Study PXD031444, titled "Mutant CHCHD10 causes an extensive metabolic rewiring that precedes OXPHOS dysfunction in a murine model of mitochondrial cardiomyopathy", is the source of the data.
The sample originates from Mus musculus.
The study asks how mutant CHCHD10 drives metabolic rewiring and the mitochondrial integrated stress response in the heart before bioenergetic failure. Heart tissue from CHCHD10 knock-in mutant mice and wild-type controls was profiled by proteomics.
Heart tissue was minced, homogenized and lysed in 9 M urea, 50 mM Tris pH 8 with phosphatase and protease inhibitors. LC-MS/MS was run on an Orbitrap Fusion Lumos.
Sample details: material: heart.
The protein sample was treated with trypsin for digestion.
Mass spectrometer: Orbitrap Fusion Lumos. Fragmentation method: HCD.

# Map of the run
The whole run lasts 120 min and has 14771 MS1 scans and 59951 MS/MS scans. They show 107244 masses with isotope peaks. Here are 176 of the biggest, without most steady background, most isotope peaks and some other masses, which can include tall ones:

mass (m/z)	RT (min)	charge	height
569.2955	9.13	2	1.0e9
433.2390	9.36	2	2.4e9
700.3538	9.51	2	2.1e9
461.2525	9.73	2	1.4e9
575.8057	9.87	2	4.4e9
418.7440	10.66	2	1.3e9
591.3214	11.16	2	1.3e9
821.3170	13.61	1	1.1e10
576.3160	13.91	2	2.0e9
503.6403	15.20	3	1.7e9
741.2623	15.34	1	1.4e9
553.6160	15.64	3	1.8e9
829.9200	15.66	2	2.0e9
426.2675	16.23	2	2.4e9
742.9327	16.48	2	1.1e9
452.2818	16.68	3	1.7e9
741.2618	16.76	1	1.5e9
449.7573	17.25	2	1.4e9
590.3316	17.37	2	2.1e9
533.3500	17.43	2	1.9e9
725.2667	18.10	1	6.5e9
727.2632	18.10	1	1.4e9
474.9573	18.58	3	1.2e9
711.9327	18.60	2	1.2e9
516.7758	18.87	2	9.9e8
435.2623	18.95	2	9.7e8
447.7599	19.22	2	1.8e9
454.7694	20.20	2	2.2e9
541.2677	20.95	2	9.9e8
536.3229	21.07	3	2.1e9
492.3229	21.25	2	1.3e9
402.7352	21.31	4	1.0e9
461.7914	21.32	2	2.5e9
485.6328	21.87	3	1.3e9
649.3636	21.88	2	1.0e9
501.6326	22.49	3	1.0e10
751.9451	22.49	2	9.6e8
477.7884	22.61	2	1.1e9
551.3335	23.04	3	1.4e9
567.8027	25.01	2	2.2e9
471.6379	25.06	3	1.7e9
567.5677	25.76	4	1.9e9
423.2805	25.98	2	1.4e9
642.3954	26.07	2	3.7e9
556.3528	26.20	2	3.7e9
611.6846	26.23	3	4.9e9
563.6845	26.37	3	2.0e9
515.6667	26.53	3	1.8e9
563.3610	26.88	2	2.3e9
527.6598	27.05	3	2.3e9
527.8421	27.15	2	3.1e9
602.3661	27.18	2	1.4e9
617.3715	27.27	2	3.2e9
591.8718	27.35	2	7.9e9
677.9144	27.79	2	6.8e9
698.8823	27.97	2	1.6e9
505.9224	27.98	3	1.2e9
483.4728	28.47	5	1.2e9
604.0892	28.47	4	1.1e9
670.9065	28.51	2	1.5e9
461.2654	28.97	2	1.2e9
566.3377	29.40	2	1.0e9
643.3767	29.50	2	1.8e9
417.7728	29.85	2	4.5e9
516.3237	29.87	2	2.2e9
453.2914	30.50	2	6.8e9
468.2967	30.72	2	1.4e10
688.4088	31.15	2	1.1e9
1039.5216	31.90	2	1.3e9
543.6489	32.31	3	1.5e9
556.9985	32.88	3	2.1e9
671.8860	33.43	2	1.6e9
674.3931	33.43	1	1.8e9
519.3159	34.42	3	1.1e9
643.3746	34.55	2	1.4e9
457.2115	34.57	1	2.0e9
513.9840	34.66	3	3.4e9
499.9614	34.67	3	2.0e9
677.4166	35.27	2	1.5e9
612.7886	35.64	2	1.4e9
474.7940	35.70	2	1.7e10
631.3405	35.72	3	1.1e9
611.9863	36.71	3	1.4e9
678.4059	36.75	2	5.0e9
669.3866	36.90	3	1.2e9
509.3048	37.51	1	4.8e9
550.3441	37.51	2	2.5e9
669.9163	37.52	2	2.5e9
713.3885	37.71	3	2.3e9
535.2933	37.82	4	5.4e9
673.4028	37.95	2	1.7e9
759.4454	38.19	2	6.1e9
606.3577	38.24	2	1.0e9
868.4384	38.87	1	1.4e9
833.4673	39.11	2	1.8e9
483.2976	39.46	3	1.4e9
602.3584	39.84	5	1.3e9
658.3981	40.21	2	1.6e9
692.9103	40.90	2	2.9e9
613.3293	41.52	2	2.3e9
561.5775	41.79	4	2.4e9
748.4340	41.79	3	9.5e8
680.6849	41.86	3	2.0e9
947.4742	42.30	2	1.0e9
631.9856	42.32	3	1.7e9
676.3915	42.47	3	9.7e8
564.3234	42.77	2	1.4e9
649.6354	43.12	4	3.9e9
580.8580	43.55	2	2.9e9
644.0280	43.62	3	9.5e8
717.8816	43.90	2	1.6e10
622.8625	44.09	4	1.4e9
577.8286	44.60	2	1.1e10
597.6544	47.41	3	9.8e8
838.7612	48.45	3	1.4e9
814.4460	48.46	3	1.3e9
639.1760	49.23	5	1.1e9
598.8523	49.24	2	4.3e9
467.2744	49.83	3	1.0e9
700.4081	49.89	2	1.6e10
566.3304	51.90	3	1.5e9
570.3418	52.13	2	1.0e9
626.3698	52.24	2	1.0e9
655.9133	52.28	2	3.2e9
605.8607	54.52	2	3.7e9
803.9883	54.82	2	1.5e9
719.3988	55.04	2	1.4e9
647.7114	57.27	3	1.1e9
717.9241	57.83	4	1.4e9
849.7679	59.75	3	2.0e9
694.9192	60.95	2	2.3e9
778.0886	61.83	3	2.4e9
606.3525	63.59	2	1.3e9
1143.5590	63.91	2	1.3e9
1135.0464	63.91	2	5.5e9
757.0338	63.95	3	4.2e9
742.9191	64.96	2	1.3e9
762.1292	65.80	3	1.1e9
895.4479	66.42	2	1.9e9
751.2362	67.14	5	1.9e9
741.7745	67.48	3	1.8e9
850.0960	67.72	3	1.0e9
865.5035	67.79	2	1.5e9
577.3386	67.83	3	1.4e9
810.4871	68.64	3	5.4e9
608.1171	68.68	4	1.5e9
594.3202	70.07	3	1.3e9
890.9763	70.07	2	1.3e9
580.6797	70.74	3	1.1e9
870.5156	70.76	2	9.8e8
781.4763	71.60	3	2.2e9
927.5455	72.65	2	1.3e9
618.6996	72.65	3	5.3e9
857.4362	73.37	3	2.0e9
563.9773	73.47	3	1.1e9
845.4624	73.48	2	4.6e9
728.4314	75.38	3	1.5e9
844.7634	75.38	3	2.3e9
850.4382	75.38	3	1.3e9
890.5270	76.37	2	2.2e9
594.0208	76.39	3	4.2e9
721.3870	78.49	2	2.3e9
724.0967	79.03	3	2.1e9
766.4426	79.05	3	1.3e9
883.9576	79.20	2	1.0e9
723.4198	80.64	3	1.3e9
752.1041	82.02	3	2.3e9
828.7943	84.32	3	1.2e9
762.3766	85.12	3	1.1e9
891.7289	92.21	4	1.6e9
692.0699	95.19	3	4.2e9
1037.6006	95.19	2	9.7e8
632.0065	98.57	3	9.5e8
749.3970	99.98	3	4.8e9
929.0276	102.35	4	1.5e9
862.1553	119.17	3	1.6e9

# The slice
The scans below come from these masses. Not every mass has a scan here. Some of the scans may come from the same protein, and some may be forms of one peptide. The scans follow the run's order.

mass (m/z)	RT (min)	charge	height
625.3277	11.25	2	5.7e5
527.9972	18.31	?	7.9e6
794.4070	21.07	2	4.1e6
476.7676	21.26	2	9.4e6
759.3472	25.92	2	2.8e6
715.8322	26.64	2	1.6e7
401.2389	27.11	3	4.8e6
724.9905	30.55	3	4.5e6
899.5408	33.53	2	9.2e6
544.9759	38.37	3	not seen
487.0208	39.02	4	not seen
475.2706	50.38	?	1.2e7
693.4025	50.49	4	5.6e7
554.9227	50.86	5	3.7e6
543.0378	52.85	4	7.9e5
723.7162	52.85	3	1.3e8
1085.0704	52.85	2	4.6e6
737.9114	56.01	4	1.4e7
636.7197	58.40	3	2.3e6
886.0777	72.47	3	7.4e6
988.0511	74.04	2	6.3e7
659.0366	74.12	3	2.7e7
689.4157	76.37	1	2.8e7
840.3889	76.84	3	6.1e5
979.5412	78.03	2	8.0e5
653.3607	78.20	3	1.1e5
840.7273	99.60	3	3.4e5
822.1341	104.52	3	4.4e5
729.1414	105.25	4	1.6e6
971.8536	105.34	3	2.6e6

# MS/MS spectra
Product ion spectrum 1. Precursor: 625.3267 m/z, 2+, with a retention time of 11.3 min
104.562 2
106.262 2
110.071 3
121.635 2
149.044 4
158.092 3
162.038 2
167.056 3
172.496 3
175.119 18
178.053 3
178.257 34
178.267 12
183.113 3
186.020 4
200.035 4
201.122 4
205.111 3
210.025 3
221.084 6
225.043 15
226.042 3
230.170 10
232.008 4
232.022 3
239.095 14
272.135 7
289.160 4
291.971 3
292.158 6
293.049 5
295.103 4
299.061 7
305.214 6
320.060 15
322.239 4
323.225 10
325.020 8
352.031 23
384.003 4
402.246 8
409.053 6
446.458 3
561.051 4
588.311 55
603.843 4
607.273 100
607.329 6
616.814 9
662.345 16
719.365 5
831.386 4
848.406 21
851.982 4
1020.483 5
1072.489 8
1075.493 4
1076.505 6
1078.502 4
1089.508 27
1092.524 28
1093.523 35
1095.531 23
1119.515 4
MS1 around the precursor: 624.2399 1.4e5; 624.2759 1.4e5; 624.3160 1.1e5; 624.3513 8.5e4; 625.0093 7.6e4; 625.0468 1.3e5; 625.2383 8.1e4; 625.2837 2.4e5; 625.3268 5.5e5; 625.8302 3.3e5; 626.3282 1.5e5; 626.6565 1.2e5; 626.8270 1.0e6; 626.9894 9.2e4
Ions assigned: 158.09: y1-17, 175.12: y1, 272.14: y2-17, 289.16: y2, 305.21: cleaved tag, 402.25: y3, 588.31: y5, 616.81: p-17^2+, 662.35: b3, 719.37: b4, 848.41: b5
Best match: (tmtpro)-NQDGEINR
How sure: 99%
Protein: RING finger protein 214 (Rnf214, Q8BFU3)

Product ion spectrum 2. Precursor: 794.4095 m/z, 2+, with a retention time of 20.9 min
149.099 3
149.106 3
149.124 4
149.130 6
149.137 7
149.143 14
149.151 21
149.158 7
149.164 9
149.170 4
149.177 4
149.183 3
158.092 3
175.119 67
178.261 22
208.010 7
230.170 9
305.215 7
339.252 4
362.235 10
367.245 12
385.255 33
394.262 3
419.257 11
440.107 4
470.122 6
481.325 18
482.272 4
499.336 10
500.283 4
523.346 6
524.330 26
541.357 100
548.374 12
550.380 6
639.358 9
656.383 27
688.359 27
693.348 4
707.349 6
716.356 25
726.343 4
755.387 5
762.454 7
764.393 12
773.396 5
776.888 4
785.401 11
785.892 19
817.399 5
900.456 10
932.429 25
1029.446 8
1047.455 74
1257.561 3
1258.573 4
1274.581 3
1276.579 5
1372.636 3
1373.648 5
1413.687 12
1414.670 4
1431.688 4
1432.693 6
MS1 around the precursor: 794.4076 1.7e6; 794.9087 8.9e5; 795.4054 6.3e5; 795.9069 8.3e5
Ions assigned: 158.09: y1-17, 175.12: y1, 305.22: cleaved tag, 362.24: b1, 367.25: int(PLR), 419.26: b2, 482.27: int(DPLR), 523.35: y4-18, 524.33: y4-17, 541.36: y4, 639.36: y5-17, 656.38: y5, 688.36: b5, 707.35: b11^2+, 785.40: p-18^2+, 785.89: p-17^2+, 817.40: b6, 900.46: y7, 932.43: b7, 1029.45: b8-18, 1047.46: b8, 1413.69: b11
Best match: (tmtpro)-GGPGDEDDPLRR
How sure: 99%
Protein: Band 3 anion transport protein (Slc4a1, P04919)

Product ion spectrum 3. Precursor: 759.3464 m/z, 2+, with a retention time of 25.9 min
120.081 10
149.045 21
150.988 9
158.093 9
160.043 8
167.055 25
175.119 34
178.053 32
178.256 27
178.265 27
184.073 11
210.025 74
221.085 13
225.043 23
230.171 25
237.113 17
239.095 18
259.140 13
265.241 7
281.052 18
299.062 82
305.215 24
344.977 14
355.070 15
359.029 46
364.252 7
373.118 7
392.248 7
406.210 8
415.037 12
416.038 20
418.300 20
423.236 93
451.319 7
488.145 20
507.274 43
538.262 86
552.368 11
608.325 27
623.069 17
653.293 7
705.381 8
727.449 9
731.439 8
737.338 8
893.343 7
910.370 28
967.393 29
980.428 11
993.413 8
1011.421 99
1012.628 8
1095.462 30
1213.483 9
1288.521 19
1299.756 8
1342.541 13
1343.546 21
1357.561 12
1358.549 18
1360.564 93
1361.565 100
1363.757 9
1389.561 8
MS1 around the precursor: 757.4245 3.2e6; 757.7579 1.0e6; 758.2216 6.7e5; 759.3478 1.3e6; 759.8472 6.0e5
Ions assigned: 120.08: F immonium, 158.09: y1-17, 175.12: y1, 259.14: y2-17, 305.22: cleaved tag, 364.25: a1, 373.12: int(PC(cam)D), 392.25: b1, 406.21: y3-17, 423.24: y3, 488.15: int(PC(cam)DD), 507.27: b2, 538.26: y4, 608.33: b3, 653.29: y5, 705.38: b4, 893.34: y7-17, 910.37: y7, 980.43: b6, 993.41: y8-18, 1011.42: y8, 1095.46: b7
Best match: (tmtpro)-SDTPC(cam)DDFTR
How sure: 99%
Protein: Progranulin (Grn, P28798)

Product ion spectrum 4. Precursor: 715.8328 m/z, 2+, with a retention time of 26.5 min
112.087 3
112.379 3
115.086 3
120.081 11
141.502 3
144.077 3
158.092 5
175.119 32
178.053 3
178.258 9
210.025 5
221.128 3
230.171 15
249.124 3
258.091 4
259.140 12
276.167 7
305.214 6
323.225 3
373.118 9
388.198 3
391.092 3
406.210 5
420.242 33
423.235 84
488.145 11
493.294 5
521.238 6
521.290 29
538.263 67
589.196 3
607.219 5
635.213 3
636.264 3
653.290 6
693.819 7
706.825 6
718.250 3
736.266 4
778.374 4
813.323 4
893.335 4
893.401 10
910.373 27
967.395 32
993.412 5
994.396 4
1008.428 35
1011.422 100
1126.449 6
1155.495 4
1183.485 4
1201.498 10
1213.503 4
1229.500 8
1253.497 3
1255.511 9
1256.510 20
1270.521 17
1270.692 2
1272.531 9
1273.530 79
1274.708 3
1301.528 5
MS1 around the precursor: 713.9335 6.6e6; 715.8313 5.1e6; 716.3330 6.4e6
Against scan 3, this peptide measures about 87.03 Da lighter. Shared peaks include scan 3's y1, y3, y4, y5, y7 and y8. Shifted by that mass: scan 3's b2 to 420.24 (b1 here), b3 to 521.29 (b2 here), b6 to 893.40 (b5 here), b7 to 1008.43 (b6 here).
Ions assigned: 112.09: R-17 immonium, 120.08: F immonium, 158.09: y1-17, 175.12: y1, 221.13: int(FT-28), 249.12: int(FT), 258.09: int(PC(cam)), 259.14: y2-17, 276.17: y2, 305.21: cleaved tag, 373.12: int(PC(cam)D), 391.09: int(C(cam)DD), 406.21: y3-17, 420.24: b1, 423.24: y3, 488.15: int(PC(cam)DD), 493.29: a2, 521.24: y4-17, 521.29: b2, 538.26: y4, 635.21: int(PC(cam)DDF), 636.26: y5-17, 653.29: y5, 706.83: p-18^2+, 736.27: int(PC(cam)DDFT), 778.37: b4, 813.32: y6, 893.40: b5, 910.37: y7, 993.41: y8-18, 994.40: y8-17, 1008.43: b6, 1011.42: y8, 1155.50: b7
Best match: (tmtpro)-DTPC(cam)DDFTR
How sure: 99%
Protein: Progranulin (Grn, P28798)

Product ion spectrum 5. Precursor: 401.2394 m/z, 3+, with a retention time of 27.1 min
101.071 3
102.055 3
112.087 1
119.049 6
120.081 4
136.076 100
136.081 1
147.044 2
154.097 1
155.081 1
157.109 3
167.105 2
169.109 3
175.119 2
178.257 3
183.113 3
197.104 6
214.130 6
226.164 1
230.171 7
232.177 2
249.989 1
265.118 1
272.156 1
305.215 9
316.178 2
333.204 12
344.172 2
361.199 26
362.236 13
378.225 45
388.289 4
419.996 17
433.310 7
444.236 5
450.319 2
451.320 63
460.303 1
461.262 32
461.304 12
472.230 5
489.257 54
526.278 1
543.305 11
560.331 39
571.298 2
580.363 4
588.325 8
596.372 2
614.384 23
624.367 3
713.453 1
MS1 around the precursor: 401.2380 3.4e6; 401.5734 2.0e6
Ions assigned: 101.07: Q immonium, 112.09: R-17 immonium, 120.08: F immonium, 136.08: Y immonium, 197.10: b2-17, 214.13: b2, 226.16: y1^2+, 305.22: cleaved tag, 333.20: a3, 344.17: b3-17, 361.20: b3, 433.31: y1-18, 451.32: y1, 461.26: a4, 472.23: b4-17, 489.26: b4, 560.33: a5, 571.30: b5-17, 588.33: b5, 596.37: y2-18, 614.38: y2, 713.45: y3
Best match: RGFQVYK(tmtpro)
How sure: 98%
Protein: Cytochrome c1, heme protein, mitochondrial (Cyc1, Q9D0M3)

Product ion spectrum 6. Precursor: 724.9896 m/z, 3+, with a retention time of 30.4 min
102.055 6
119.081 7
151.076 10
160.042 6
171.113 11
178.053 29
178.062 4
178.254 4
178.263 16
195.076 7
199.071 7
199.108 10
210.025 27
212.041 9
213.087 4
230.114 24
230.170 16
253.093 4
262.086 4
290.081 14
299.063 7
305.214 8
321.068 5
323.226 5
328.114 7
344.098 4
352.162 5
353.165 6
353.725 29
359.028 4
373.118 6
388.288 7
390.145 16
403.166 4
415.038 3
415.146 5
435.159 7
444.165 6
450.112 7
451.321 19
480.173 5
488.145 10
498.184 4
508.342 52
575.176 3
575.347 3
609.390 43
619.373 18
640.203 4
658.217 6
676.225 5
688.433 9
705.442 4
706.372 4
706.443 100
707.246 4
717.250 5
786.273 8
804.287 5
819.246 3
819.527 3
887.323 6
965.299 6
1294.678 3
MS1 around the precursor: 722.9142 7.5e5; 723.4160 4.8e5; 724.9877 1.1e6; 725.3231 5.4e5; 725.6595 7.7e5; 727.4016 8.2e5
Ions assigned: 102.06: E immonium, 171.11: int(PT-28), 199.11: int(PT), 213.09: b2-17, 230.11: b2, 262.09: int(TC(cam)), 290.08: int(C(cam)E), 305.21: cleaved tag, 321.07: int(C(cam)C(cam)), 328.11: int(PDD), 353.73: y4^2+, 373.12: b3-17, 390.15: b3, 403.17: int(C(cam)EL), 415.15: int(PDDS), 450.11: int(C(cam)C(cam)E), 451.32: y1, 488.15: int(C(cam)PDD), 508.34: y2, 609.39: y3, 676.23: int(PDDSTC(cam)), 688.43: y4-18, 706.44: y4, 717.25: b6, 786.27: b7-18, 804.29: b7, 819.53: y5, 887.32: b8-18
Best match: TQC(cam)PDDSTC(cam)C(cam)ELPTGK(tmtpro)
How sure: 99%
Protein: Progranulin (Grn, P28798)

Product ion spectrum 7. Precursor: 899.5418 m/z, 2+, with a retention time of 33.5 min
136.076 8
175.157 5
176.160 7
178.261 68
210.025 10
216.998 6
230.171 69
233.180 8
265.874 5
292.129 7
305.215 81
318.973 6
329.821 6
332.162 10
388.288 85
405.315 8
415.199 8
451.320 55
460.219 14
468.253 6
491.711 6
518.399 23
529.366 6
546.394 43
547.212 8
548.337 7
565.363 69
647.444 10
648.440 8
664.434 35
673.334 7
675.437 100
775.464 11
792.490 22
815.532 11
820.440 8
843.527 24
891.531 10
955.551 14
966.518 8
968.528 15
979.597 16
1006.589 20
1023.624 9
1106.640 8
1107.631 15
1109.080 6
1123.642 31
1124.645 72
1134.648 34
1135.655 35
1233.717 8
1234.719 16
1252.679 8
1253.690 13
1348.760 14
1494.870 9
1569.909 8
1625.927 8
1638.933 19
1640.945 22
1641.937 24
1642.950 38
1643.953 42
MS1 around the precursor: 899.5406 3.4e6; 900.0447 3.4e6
Ions assigned: 305.22: cleaved tag, 451.32: y1, 548.34: y2-17, 565.36: y2, 647.44: a4, 664.43: y3, 675.44: b4, 1123.64: y8, 1134.65: b9, 1135.66: b9 13C, 1233.72: b10
Best match: (tmtpro)-IVASSAMGLVNK(tmtpro)
How sure: 90%
Protein: Histone-lysine N-methyltransferase ASH1L (Ash1l, Q99MY8)

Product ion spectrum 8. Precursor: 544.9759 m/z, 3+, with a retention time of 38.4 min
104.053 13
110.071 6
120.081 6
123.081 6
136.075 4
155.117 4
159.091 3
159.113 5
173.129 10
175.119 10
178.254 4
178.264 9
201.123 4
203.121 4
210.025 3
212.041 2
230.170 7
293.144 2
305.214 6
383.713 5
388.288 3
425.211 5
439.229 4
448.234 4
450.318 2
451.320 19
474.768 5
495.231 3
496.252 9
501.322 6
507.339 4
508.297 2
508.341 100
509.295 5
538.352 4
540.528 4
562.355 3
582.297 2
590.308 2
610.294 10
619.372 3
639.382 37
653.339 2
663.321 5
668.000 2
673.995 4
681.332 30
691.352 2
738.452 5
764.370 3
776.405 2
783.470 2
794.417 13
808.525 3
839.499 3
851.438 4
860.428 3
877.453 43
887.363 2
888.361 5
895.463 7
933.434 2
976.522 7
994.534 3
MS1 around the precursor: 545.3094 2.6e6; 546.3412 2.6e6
Ions assigned: 104.05: M immonium, 110.07: H immonium, 159.11: a2, 173.13: int(VT-28), 201.12: int(VT), 305.21: cleaved tag, 425.21: b4, 439.23: b9-18^2+, 448.23: b9^2+, 451.32: y1, 496.25: b5, 508.34: y2, 582.30: a6, 610.29: b6, 639.38: y3, 653.34: a7, 663.32: b7-18, 681.33: b7, 738.45: y4, 776.41: b8-18, 794.42: b8, 839.50: y5, 877.45: b9-18, 895.46: b9, 976.52: b10-18, 994.53: b10
Best match: SVTHANALTVMGK(tmtpro)
How sure: 99%
Protein: Band 3 anion transport protein (Slc4a1, P04919)

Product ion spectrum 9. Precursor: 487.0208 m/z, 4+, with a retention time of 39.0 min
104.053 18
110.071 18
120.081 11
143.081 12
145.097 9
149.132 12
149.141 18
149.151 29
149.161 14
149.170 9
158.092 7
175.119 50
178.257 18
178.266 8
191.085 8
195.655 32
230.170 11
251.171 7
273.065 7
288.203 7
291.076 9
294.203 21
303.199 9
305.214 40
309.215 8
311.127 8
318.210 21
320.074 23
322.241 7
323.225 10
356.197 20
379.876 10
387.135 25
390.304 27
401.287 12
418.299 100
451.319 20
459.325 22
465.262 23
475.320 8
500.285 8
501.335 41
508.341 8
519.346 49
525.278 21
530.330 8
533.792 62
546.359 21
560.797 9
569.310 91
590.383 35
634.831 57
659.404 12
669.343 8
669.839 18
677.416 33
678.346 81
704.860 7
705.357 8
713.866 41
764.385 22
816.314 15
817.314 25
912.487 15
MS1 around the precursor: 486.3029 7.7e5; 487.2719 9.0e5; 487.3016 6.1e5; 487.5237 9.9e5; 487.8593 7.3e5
Ions assigned: 104.05: M immonium, 110.07: H immonium, 158.09: y1-17, 175.12: y1, 288.20: y2, 305.21: cleaved tag, 356.20: y8^3+, 379.88: y9^3+, 390.30: a1, 401.29: y3, 418.30: b1, 465.26: y7^2+, 501.34: b2-18, 519.35: b2, 525.28: y8-17^2+, 530.33: y4, 533.79: y8^2+, 560.80: y9-17^2+, 569.31: y9^2+, 590.38: b3, 634.83: y10^2+, 659.40: b4-18, 669.34: y11-18^2+, 669.84: y11-17^2+, 677.42: b4, 678.35: y11^2+, 704.86: y12-18^2+, 705.36: y12-17^2+, 713.87: y12^2+, 764.39: y13^2+, 912.49: y7-17
Best match: (tmtpro)-ITASMAHNREELLR
How sure: 99%
Protein: Band 3 anion transport protein (Slc4a1, P04919)

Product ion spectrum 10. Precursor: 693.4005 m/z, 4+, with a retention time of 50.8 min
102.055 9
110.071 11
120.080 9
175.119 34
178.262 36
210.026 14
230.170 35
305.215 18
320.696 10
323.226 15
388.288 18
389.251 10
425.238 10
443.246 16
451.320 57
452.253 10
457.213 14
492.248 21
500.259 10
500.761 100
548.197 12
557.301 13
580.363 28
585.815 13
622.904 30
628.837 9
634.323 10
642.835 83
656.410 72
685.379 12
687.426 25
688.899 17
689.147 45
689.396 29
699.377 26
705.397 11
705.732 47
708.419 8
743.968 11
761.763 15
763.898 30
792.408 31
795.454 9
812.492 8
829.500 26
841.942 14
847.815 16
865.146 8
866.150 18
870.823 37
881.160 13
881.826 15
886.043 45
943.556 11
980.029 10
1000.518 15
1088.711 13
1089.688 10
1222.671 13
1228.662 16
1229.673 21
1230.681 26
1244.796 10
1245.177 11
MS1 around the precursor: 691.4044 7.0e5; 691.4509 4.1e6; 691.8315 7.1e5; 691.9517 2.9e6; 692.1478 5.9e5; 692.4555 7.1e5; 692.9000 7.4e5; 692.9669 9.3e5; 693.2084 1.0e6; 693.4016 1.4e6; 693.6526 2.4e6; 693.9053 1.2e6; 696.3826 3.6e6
Ions assigned: 102.06: E immonium, 110.07: H immonium, 175.12: y1, 305.22: cleaved tag, 389.25: y3, 443.25: b5^2+, 492.25: b6-17^2+, 500.76: b6^2+, 557.30: b7^2+, 585.82: b8^2+, 622.90: y9^2+, 634.32: b9-17^2+, 642.84: b9^2+, 656.41: y6, 687.43: y10^2+, 688.90: p-18^4+, 689.15: p-17^4+, 689.40: p-17^4+ 13C, 699.38: b10^2+, 705.73: b14^3+, 743.97: y11^2+, 761.76: b16^3+, 763.90: b11^2+, 792.41: b12^2+, 829.50: y13^2+, 841.94: b13^2+, 886.04: y14^2+, 943.56: y15^2+, 1000.52: b6, 1088.71: y7, 1244.80: y9
Best match: (tmtpro)-RSHAEDLGNLEGVK(tmtpro)PAVLTR
How sure: 99%
Protein: Band 3 anion transport protein (Slc4a1, P04919)

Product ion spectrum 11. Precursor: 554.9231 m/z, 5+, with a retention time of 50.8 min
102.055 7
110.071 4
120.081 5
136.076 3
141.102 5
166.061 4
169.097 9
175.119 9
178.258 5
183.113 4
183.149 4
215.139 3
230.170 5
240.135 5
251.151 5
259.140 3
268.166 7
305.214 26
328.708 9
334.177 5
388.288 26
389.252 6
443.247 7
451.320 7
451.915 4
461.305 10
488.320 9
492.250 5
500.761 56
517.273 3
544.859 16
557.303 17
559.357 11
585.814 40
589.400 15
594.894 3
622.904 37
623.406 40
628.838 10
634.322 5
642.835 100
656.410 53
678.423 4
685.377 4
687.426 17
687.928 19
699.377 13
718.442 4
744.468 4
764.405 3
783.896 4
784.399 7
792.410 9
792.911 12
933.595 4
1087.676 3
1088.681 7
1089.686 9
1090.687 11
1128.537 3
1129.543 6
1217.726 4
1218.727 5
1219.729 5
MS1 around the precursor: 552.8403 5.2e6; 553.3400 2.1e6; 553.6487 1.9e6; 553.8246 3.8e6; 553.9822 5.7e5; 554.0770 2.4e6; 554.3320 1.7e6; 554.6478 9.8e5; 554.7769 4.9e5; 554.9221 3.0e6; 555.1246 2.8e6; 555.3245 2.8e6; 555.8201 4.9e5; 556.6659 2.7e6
Same neutral mass as scan 10, in a different charge state and at about the same time. The peaks in common include scan 10's b9^2+, b10^2+, b12^2+, y1, y3, y6, y9^2+ and y10^2+.
Ions assigned: 102.06: E immonium, 110.07: H immonium, 141.10: int(PA-28), 169.10: int(PA), 175.12: y1, 215.14: int(LT), 259.14: y2-17, 268.17: int(PAV), 305.21: cleaved tag, 328.71: y6^2+, 334.18: b6^3+, 389.25: y3, 443.25: b5^2+, 488.32: y4, 492.25: b6-17^2+, 500.76: b6^2+, 544.86: y7^2+, 557.30: b7^2+, 559.36: y5, 585.81: b8^2+, 589.40: int(GVK(tmtpro)), 622.90: y9^2+, 623.41: y9^2+ 13C, 634.32: b9-17^2+, 642.84: b9^2+, 656.41: y6, 678.42: y10-18^2+, 687.43: y10^2+, 687.93: y10^2+ 13C, 699.38: b10^2+, 718.44: int(EGVK(tmtpro)), 783.90: b12-17^2+, 784.40: b12-17^2+ 13C, 792.41: b12^2+, 792.91: b12^2+ 13C
Best match: (tmtpro)-RSHAEDLGNLEGVK(tmtpro)PAVLTR
How sure: 99%
Protein: Band 3 anion transport protein (Slc4a1, P04919)

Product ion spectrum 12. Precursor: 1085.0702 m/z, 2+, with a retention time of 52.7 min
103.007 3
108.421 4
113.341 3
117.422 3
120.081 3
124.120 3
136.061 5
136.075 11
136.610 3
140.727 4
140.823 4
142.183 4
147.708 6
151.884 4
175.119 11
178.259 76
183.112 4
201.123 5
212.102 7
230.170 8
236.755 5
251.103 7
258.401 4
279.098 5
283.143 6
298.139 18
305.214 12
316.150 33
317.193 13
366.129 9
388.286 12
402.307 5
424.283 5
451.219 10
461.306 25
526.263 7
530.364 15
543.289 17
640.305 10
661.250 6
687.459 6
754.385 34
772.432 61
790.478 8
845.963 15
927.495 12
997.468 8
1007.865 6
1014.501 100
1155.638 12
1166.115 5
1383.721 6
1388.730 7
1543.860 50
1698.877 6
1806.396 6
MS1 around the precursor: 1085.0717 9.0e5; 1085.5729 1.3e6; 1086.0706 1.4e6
Ions assigned: 120.08: F immonium, 136.08: Y immonium, 175.12: y1, 183.11: b2-18, 201.12: b2, 212.10: int(PN), 251.10: int(DY-28), 279.10: int(DY), 298.14: b3-18, 305.21: cleaved tag, 316.15: b3, 317.19: y3, 366.13: int(SDY), 526.26: y5-17, 530.36: int(PK(tmtpro)), 543.29: y5, 640.31: y6-17, 754.39: y7, 772.43: y11^2+, 790.48: int(PK(tmtpro)PY), 845.96: y12^2+, 927.50: y13^2+, 997.47: y9-17, 1014.50: y9, 1155.64: b7, 1543.86: y11
Best match: LSDYFPK(tmtpro)PYPNPEAAR
How sure: 99%
Protein: Cytochrome c1, heme protein, mitochondrial (Cyc1, Q9D0M3)

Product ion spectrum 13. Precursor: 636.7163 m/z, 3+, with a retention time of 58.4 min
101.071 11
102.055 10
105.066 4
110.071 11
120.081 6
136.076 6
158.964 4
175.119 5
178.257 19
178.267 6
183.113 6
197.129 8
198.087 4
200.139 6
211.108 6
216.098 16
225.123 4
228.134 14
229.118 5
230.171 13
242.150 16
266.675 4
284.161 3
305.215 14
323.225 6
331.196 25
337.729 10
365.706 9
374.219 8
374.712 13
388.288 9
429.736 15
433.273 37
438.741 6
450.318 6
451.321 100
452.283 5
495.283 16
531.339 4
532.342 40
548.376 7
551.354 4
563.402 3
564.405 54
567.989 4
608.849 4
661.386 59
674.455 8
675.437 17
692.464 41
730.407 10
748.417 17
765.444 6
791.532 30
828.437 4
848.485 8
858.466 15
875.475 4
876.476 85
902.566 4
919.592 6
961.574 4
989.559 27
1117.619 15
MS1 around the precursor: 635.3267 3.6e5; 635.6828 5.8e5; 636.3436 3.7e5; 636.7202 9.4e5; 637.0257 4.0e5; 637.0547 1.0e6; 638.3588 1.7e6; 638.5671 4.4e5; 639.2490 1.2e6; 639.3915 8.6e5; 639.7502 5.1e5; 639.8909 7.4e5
Ions assigned: 101.07: Q immonium, 102.06: E immonium, 198.09: int(SQ-18), 200.14: int(QV-28), 211.11: int(VE-18), 216.10: int(SQ), 228.13: int(QV), 229.12: int(VE), 242.15: int(QL), 305.22: cleaved tag, 433.27: b1, 451.32: y1, 532.34: b2, 564.41: y2, 661.39: b3, 674.46: y3-18, 675.44: y3-17, 692.46: y3, 730.41: b4-18, 748.42: b4, 791.53: y4, 848.49: a5, 858.47: b5-18, 876.48: b5, 902.57: y5-17, 919.59: y5, 989.56: b6, 1117.62: b7
Best match: (tmtpro)-QVESQLQVQLK(tmtpro)
How sure: 90%
Protein: RING finger protein 214 (Rnf214, Q8BFU3)

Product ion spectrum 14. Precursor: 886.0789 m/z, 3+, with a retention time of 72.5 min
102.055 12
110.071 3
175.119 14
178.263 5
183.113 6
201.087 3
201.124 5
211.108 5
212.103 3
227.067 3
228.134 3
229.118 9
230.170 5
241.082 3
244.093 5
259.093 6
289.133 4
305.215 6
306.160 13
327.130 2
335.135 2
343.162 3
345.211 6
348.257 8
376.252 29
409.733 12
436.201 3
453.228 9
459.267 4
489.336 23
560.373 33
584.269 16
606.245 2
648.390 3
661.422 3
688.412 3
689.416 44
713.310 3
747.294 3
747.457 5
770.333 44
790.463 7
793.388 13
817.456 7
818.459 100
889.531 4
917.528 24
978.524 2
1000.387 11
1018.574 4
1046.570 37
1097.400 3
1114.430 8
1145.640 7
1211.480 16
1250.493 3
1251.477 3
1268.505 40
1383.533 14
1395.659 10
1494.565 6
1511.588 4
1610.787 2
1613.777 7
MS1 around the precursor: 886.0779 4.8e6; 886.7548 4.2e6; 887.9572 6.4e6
Ions assigned: 102.06: E immonium, 175.12: y1, 201.09: int(AE), 201.12: int(EV-28), 211.11: int(EV-18), 212.10: int(PN), 228.13: int(VQ), 229.12: int(EV), 241.08: int(EE-18), 244.09: int(QD), 259.09: int(EE), 289.13: y2-17, 305.22: cleaved tag, 306.16: y2, 327.13: int(PND), 343.16: int(VQD), 348.26: a1, 376.25: b1, 436.20: y3-17, 453.23: y3, 489.34: b2, 560.37: b3, 584.27: y4, 606.25: y10^2+, 661.42: a4, 689.42: b4, 713.31: y5, 747.29: y13-18^2+, 770.33: y6, 790.46: a5, 818.46: b5, 889.53: a6, 917.53: b6, 1000.39: y8, 1018.57: a7, 1046.57: b7, 1097.40: y9-17, 1114.43: y9, 1145.64: b8, 1211.48: y10, 1250.49: y11-18, 1251.48: y11-17, 1268.51: y11, 1383.53: y12, 1494.57: y13-17, 1511.59: y13
Best match: (tmtpro)-ALAEEVEVQDGPNDDGEMFMR
How sure: 99%
Protein: Cytochrome c1, heme protein, mitochondrial (Cyc1, Q9D0M3)

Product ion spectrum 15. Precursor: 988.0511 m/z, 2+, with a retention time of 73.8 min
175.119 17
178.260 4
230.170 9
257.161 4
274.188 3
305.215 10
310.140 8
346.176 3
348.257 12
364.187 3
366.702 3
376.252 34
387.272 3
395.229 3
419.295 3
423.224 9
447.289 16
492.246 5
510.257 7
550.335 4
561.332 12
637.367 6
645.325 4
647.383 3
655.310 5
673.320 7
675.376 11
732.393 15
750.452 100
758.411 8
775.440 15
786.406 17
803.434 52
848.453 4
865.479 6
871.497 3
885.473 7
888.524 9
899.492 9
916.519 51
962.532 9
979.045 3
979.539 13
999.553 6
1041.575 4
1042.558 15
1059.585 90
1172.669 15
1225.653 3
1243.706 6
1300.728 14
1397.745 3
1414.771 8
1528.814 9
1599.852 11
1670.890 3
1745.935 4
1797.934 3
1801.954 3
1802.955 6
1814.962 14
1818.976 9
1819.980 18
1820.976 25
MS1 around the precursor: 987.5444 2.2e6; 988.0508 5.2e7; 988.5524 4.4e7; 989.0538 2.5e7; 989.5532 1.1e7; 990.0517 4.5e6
Ions assigned: 175.12: y1, 257.16: y2-17, 274.19: y2, 305.22: cleaved tag, 310.14: int(PPD), 346.18: int(LSY-18), 348.26: a1, 364.19: int(LSY), 376.25: b1, 387.27: y3, 419.30: a2, 423.22: int(LPPD), 447.29: b2, 510.26: int(PPDLS), 550.34: y4, 561.33: b3, 637.37: y5, 647.38: a4, 673.32: int(PPDLSY), 675.38: b4, 732.39: b5, 750.45: y6, 775.44: a6, 786.41: b6-17, 803.43: b6, 848.45: y7-17, 865.48: y7, 888.52: a7, 899.49: b7-17, 916.52: b7, 962.53: y8, 979.05: p-18^2+, 979.54: p-17^2+, 1041.58: y9-18, 1042.56: y9-17, 1059.59: y9, 1172.67: y10, 1225.65: b10, 1243.71: y11, 1300.73: y12, 1397.75: y13-17, 1414.77: y13, 1528.81: y14, 1599.85: y15
Best match: (tmtpro)-AANNGALPPDLSYIVR
How sure: 99%
Protein: Cytochrome c1, heme protein, mitochondrial (Cyc1, Q9D0M3)

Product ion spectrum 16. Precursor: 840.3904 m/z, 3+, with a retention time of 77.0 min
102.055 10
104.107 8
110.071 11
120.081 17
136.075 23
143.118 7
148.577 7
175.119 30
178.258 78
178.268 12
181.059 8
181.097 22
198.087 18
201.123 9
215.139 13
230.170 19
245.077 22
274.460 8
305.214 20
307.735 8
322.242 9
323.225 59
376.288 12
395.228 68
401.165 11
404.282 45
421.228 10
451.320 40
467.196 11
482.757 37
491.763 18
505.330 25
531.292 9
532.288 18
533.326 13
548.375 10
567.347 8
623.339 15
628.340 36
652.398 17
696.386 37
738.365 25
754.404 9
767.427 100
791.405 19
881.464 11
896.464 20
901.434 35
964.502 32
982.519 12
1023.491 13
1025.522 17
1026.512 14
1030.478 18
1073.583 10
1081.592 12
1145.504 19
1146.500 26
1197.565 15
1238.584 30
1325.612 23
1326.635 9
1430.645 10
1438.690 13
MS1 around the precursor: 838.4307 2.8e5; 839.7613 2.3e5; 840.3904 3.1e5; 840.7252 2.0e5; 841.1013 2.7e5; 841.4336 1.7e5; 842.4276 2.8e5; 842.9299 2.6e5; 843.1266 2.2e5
Ions assigned: 102.06: E immonium, 120.08: F immonium, 136.08: Y immonium, 215.14: y2, 305.21: cleaved tag, 376.29: a1, 395.23: y4-64, 404.28: b1, 505.33: b2, 623.34: y6-64, 652.40: b3, 738.37: y7-64, 767.43: b4, 896.46: b5, 901.43: y8-64, 1025.52: b6, 1030.48: y9-64, 1145.50: y10-64, 1146.50: y10-64 13C
Best match: (tmtpro)-VTFDEENGLDEYDEVPM(ox)PV via the M+1 peak
How sure: 60%
Alternatives: (tmtpro)-VTFDEEN(deam)GLDEYDEVPM(ox)PV - 20%; (tmtpro)-VTFDEENGLDEYDEVP(ox)MPV via the M+1 peak - 5%
Protein: Band 3 anion transport protein (Slc4a1, P04919)

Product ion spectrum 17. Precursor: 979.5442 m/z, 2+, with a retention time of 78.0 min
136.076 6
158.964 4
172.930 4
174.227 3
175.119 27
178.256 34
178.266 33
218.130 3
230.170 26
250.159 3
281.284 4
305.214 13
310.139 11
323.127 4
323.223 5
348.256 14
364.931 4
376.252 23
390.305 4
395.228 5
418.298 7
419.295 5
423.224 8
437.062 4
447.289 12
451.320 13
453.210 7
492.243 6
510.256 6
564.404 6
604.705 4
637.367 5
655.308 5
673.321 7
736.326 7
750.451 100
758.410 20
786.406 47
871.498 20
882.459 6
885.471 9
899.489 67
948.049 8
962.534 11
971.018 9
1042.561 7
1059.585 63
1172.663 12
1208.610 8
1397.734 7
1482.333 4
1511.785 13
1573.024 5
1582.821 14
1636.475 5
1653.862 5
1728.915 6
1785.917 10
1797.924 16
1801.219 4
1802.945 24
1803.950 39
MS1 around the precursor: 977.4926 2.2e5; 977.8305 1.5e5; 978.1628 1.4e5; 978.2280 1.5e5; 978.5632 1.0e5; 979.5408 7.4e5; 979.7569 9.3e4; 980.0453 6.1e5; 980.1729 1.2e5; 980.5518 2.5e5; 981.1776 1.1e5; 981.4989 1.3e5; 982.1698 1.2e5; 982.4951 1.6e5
Ions assigned: 136.08: Y immonium, 175.12: y1, 305.21: cleaved tag, 310.14: int(PPD), 348.26: a1, 376.25: b1, 419.30: a2, 423.22: int(LPPD), 447.29: b2, 510.26: int(PPDLS), 637.37: y5, 673.32: int(PPDLSY), 750.45: y6, 758.41: a6, 786.41: b6, 871.50: a7, 882.46: b7-17, 899.49: b7, 962.53: y8, 971.02: p-17^2+, 1042.56: y9-17, 1059.59: y9, 1172.66: y10, 1397.73: y13, 1511.79: y14, 1582.82: y15
Best match: (tmtpro)-AANN(-nh3)GALPPDLSYIVR
How sure: 25%
Alternatives: (tmtpro)-AAN(-nh3)NGALPPDLSYIVR - 15%
The site of the modification is ambiguous.
Protein: Cytochrome c1, heme protein, mitochondrial (Cyc1, Q9D0M3), if the peptide is right

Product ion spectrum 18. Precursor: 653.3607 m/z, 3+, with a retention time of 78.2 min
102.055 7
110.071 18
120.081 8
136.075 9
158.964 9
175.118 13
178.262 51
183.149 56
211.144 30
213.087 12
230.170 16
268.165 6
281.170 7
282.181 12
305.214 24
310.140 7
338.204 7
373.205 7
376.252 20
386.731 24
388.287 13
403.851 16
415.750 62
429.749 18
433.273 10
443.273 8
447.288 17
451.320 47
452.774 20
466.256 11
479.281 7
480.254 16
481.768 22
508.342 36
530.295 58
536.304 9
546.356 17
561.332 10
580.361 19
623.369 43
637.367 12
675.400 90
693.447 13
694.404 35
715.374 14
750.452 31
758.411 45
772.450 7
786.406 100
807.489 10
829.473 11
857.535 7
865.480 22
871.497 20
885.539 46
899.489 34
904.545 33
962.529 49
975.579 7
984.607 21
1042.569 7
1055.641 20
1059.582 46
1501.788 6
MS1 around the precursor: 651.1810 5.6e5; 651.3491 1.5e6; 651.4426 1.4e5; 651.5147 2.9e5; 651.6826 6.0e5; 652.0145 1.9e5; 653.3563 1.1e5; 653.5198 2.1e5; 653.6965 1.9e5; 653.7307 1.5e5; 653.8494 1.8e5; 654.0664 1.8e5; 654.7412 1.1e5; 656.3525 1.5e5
Against scan 15, this peptide measures about 17.03 Da lighter. The peaks in common include that scan's b2, b3, y1, y5, y6, y7, y8 and y9. Shifted by that mass: scan 15's b5 to 715.37, b6 to 786.41, b7 to 899.49.
Ions assigned: 136.08: Y immonium, 175.12: y1, 282.18: int(ALP), 305.21: cleaved tag, 310.14: int(PPD), 376.25: b1, 447.29: b2, 481.77: y8^2+, 530.30: y9^2+, 561.33: b3, 637.37: y5, 715.37: b5, 750.45: y6, 758.41: a6, 786.41: b6, 865.48: y7, 871.50: a7, 899.49: b7, 962.53: y8, 1059.58: y9
Best match: (tmtpro)-AANN(-nh3)GALPPDLSYIVR
How sure: 70%
Protein: Cytochrome c1, heme protein, mitochondrial (Cyc1, Q9D0M3), if the peptide is right

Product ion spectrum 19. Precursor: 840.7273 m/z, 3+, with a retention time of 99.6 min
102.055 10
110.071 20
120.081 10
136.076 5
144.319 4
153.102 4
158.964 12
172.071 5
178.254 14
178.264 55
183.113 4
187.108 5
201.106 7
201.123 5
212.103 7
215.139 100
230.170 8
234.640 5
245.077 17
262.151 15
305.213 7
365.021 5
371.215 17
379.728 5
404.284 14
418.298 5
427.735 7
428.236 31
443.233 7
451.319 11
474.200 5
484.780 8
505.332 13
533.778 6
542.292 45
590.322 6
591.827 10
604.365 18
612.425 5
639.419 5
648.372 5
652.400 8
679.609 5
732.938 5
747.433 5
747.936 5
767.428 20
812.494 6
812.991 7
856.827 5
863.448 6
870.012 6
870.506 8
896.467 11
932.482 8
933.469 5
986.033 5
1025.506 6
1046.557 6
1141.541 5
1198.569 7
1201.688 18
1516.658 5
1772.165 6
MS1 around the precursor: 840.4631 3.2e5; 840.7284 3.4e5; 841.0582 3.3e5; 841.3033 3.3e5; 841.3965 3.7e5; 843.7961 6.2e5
Ions assigned: 102.06: E immonium, 120.08: F immonium, 136.08: Y immonium, 215.14: y2, 305.21: cleaved tag, 404.28: b1, 505.33: b2, 652.40: b3, 767.43: b4, 896.47: b5, 1025.51: b6
Best match: (tmtpro)-VTFDEENGLDEYDEVPM(ox)PV via the M+2 peak
How sure: 60%
Alternatives: (tmtpro)-VTFDEENGLDEYDEVP(ox)MPV via the M+2 peak - 15%
The site of the modification is ambiguous.
Protein: Band 3 anion transport protein (Slc4a1, P04919), if the peptide is right

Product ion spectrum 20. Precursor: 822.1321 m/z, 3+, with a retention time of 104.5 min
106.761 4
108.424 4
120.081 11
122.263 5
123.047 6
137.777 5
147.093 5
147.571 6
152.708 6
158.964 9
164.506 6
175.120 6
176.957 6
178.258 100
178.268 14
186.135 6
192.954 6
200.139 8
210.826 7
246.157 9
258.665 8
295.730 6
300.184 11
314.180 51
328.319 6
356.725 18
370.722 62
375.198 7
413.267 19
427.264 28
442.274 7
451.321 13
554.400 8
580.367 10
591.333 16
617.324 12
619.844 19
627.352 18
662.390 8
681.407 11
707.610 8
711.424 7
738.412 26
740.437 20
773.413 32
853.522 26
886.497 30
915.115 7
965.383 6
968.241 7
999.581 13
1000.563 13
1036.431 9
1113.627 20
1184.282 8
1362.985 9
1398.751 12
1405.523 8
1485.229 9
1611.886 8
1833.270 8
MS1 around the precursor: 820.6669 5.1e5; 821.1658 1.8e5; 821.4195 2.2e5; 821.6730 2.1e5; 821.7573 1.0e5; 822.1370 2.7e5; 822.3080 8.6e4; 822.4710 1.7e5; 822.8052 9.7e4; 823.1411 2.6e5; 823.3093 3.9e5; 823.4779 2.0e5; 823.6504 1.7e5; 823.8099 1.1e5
Ions assigned: 175.12: y1, 246.16: y2, 314.18: b3^2+, 370.72: b4^2+, 375.20: y3, 427.26: b5^2+, 442.27: b1, 591.33: b8^2+, 617.32: y5, 619.84: b9^2+, 627.35: b3, 740.44: b4, 773.41: y7, 853.52: b5, 886.50: y8, 999.58: y9, 1113.63: y10, 1398.75: y13, 1611.89: y15
Best match: (tmtpro)-HGQLIVNDGINLLGVLEEAR
How sure: 99%
Protein: BTB/POZ domain-containing protein KCTD9 (Kctd9, Q80UN1)

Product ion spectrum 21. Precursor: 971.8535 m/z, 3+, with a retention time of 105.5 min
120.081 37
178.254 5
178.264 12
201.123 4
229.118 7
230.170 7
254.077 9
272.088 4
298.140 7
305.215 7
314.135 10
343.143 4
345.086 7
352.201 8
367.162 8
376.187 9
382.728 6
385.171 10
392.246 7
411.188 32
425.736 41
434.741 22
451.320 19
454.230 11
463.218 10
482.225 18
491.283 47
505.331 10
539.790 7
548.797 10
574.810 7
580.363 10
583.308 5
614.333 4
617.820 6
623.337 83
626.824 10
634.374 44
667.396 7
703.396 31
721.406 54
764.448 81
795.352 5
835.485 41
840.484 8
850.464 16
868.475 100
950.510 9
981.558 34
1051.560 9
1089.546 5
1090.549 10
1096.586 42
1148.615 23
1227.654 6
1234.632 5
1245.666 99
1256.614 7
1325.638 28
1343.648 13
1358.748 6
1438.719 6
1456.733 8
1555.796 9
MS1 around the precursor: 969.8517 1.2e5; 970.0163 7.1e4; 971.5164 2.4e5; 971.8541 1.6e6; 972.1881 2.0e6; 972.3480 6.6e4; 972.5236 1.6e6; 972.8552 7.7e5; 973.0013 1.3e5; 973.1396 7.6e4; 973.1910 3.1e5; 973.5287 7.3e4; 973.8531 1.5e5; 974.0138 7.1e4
Ions assigned: 120.08: F immonium, 201.12: int(SL), 229.12: int(LD), 305.22: cleaved tag, 314.14: int(PTD), 376.19: int(FLD), 382.73: y4^2+, 385.17: int(PTDA), 392.25: b1, 411.19: int(PPTD), 451.32: y1, 463.22: int(SFLD), 482.23: int(PPTDA), 505.33: b2, 574.81: y8^2+, 580.36: y2, 614.33: y9-18^2+, 623.34: y9^2+, 634.37: b3, 667.40: y3, 703.40: b4-18, 721.41: b4, 764.45: y4, 835.49: y5, 840.48: a5, 850.46: b5-18, 868.48: b5, 950.51: y6, 981.56: b6, 1051.56: y7, 1096.59: b7, 1148.62: y8, 1227.65: y9-18, 1245.67: y9, 1256.61: b8, 1325.64: b9-18, 1343.65: b9, 1358.75: y10, 1438.72: b10-18, 1456.73: b10, 1555.80: b11
Best match: (tmtpro)-SLESFLDC(cam)SLVLPPTDAPSEK(tmtpro)
How sure: 99%
Protein: Band 3 anion transport protein (Slc4a1, P04919)

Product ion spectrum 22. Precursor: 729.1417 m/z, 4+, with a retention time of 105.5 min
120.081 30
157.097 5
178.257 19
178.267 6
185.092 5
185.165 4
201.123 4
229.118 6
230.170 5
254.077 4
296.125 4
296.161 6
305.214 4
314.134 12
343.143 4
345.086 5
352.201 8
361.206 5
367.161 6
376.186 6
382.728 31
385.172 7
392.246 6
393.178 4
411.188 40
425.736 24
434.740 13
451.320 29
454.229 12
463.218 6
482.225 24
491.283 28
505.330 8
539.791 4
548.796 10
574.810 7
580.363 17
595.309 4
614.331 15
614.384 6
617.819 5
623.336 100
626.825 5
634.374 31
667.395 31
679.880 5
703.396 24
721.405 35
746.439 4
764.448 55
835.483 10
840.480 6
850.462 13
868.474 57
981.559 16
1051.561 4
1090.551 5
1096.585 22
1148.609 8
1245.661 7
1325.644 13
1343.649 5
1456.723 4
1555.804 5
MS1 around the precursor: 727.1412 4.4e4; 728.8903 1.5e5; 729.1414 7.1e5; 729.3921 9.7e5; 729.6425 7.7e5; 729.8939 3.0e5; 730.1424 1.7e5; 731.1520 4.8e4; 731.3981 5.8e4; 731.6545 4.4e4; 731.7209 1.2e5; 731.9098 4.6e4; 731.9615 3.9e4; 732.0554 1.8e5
Same neutral mass as scan 21, in a different charge state and at about the same time. Shared peaks include scan 21's y4, y4^2+, y5, y7, y8, y8^2+, y9 and y9^2+.
Ions assigned: 120.08: F immonium, 157.10: int(PS-28), 185.09: int(PS), 201.12: int(SL), 229.12: int(LD), 296.13: int(PTD-18), 296.16: int(PPT), 305.21: cleaved tag, 314.13: int(PTD), 376.19: int(FLD), 382.73: y4^2+, 385.17: int(PTDA), 392.25: b1, 411.19: int(PPTD), 451.32: y1, 463.22: int(SFLD), 482.23: int(PPTDA), 505.33: b2, 574.81: y8^2+, 580.36: y2, 614.33: y9-18^2+, 623.34: y9^2+, 634.37: b3, 667.40: y3, 679.88: y10^2+, 703.40: b4-18, 721.41: b4, 746.44: y4-18, 764.45: y4, 835.48: y5, 840.48: a5, 850.46: b5-18, 868.47: b5, 981.56: b6, 1051.56: y7, 1096.59: b7, 1148.61: y8, 1245.66: y9, 1325.64: b9-18, 1343.65: b9, 1456.72: b10, 1555.80: b11
Best match: (tmtpro)-SLESFLDC(cam)SLVLPPTDAPSEK(tmtpro)
How sure: 99%
Protein: Band 3 anion transport protein (Slc4a1, P04919)

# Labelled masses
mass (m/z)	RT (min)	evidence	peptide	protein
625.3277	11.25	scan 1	(tmtpro)-NQDGEINR	Rnf214
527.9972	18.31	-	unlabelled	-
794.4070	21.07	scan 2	(tmtpro)-GGPGDEDDPLRR	Slc4a1
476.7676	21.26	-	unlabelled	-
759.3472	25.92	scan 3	(tmtpro)-SDTPC(cam)DDFTR	Grn
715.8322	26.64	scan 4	(tmtpro)-DTPC(cam)DDFTR	Grn
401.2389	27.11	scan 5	RGFQVYK(tmtpro)	Cyc1
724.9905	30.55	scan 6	TQC(cam)PDDSTC(cam)C(cam)ELPTGK(tmtpro)	Grn
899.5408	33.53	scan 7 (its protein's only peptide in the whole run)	(tmtpro)-IVASSAMGLVNK(tmtpro)	Ash1l (rests on one peptide)
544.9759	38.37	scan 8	SVTHANALTVMGK(tmtpro)	Slc4a1
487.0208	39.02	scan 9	(tmtpro)-ITASMAHNREELLR	Slc4a1
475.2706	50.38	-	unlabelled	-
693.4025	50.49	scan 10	(tmtpro)-RSHAEDLGNLEGVK(tmtpro)PAVLTR	Slc4a1
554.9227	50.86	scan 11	(tmtpro)-RSHAEDLGNLEGVK(tmtpro)PAVLTR	Slc4a1
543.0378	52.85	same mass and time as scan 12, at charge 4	LSDYFPK(tmtpro)PYPNPEAAR	Cyc1
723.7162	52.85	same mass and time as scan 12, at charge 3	LSDYFPK(tmtpro)PYPNPEAAR	Cyc1
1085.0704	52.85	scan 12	LSDYFPK(tmtpro)PYPNPEAAR	Cyc1
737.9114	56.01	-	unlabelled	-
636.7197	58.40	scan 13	(tmtpro)-QVESQLQVQLK(tmtpro)	Rnf214
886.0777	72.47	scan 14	(tmtpro)-ALAEEVEVQDGPNDDGEMFMR	Cyc1
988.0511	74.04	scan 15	(tmtpro)-AANNGALPPDLSYIVR	Cyc1
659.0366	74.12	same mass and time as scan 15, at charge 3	(tmtpro)-AANNGALPPDLSYIVR	Cyc1
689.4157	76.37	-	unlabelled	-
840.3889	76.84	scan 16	(tmtpro)-VTFDEENGLDEYDEVPM(ox)PV via the M+1 peak (modification uncertain)	Slc4a1
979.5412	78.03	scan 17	(tmtpro)-AANN(-nh3)GALPPDLSYIVR (only a guess)	Cyc1, if the peptide is right
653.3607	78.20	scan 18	(tmtpro)-AANN(-nh3)GALPPDLSYIVR (uncertain)	Cyc1, if the peptide is right
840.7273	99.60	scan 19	(tmtpro)-VTFDEENGLDEYDEVPM(ox)PV via the M+2 peak (uncertain)	Slc4a1, if the peptide is right
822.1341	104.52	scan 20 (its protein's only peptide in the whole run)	(tmtpro)-HGQLIVNDGINLLGVLEEAR	Kctd9 (rests on one peptide)
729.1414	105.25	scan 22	(tmtpro)-SLESFLDC(cam)SLVLPPTDAPSEK(tmtpro)	Slc4a1
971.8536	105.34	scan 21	(tmtpro)-SLESFLDC(cam)SLVLPPTDAPSEK(tmtpro)	Slc4a1

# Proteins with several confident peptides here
- Scans 1 and 13: 2 peptides of RING finger protein 214 (Rnf214, Q8BFU3). These scans cover residues 249-259 and 332-339 of its 668 residues.
- Scans 2, 8, 9, 10, 11, 16, 21 and 22: 6 peptides of Band 3 anion transport protein (Slc4a1, P04919). These scans cover residues 175-194, 309-343, 382-393, 749-761 and 911-929 of its 929 residues. Scan 19 may belong here too.
- Scans 3, 4 and 6: 3 peptides of Progranulin (Grn, P28798). These scans cover residues 212-227 and 360-369 of its 589 residues.
- Scans 5, 12, 14 and 15: 4 peptides of Cytochrome c1, heme protein, mitochondrial (Cyc1, Q9D0M3). These scans cover residues 112-118, 147-167 and 171-202 of its 325 residues. Scans 17 and 18 may belong here too.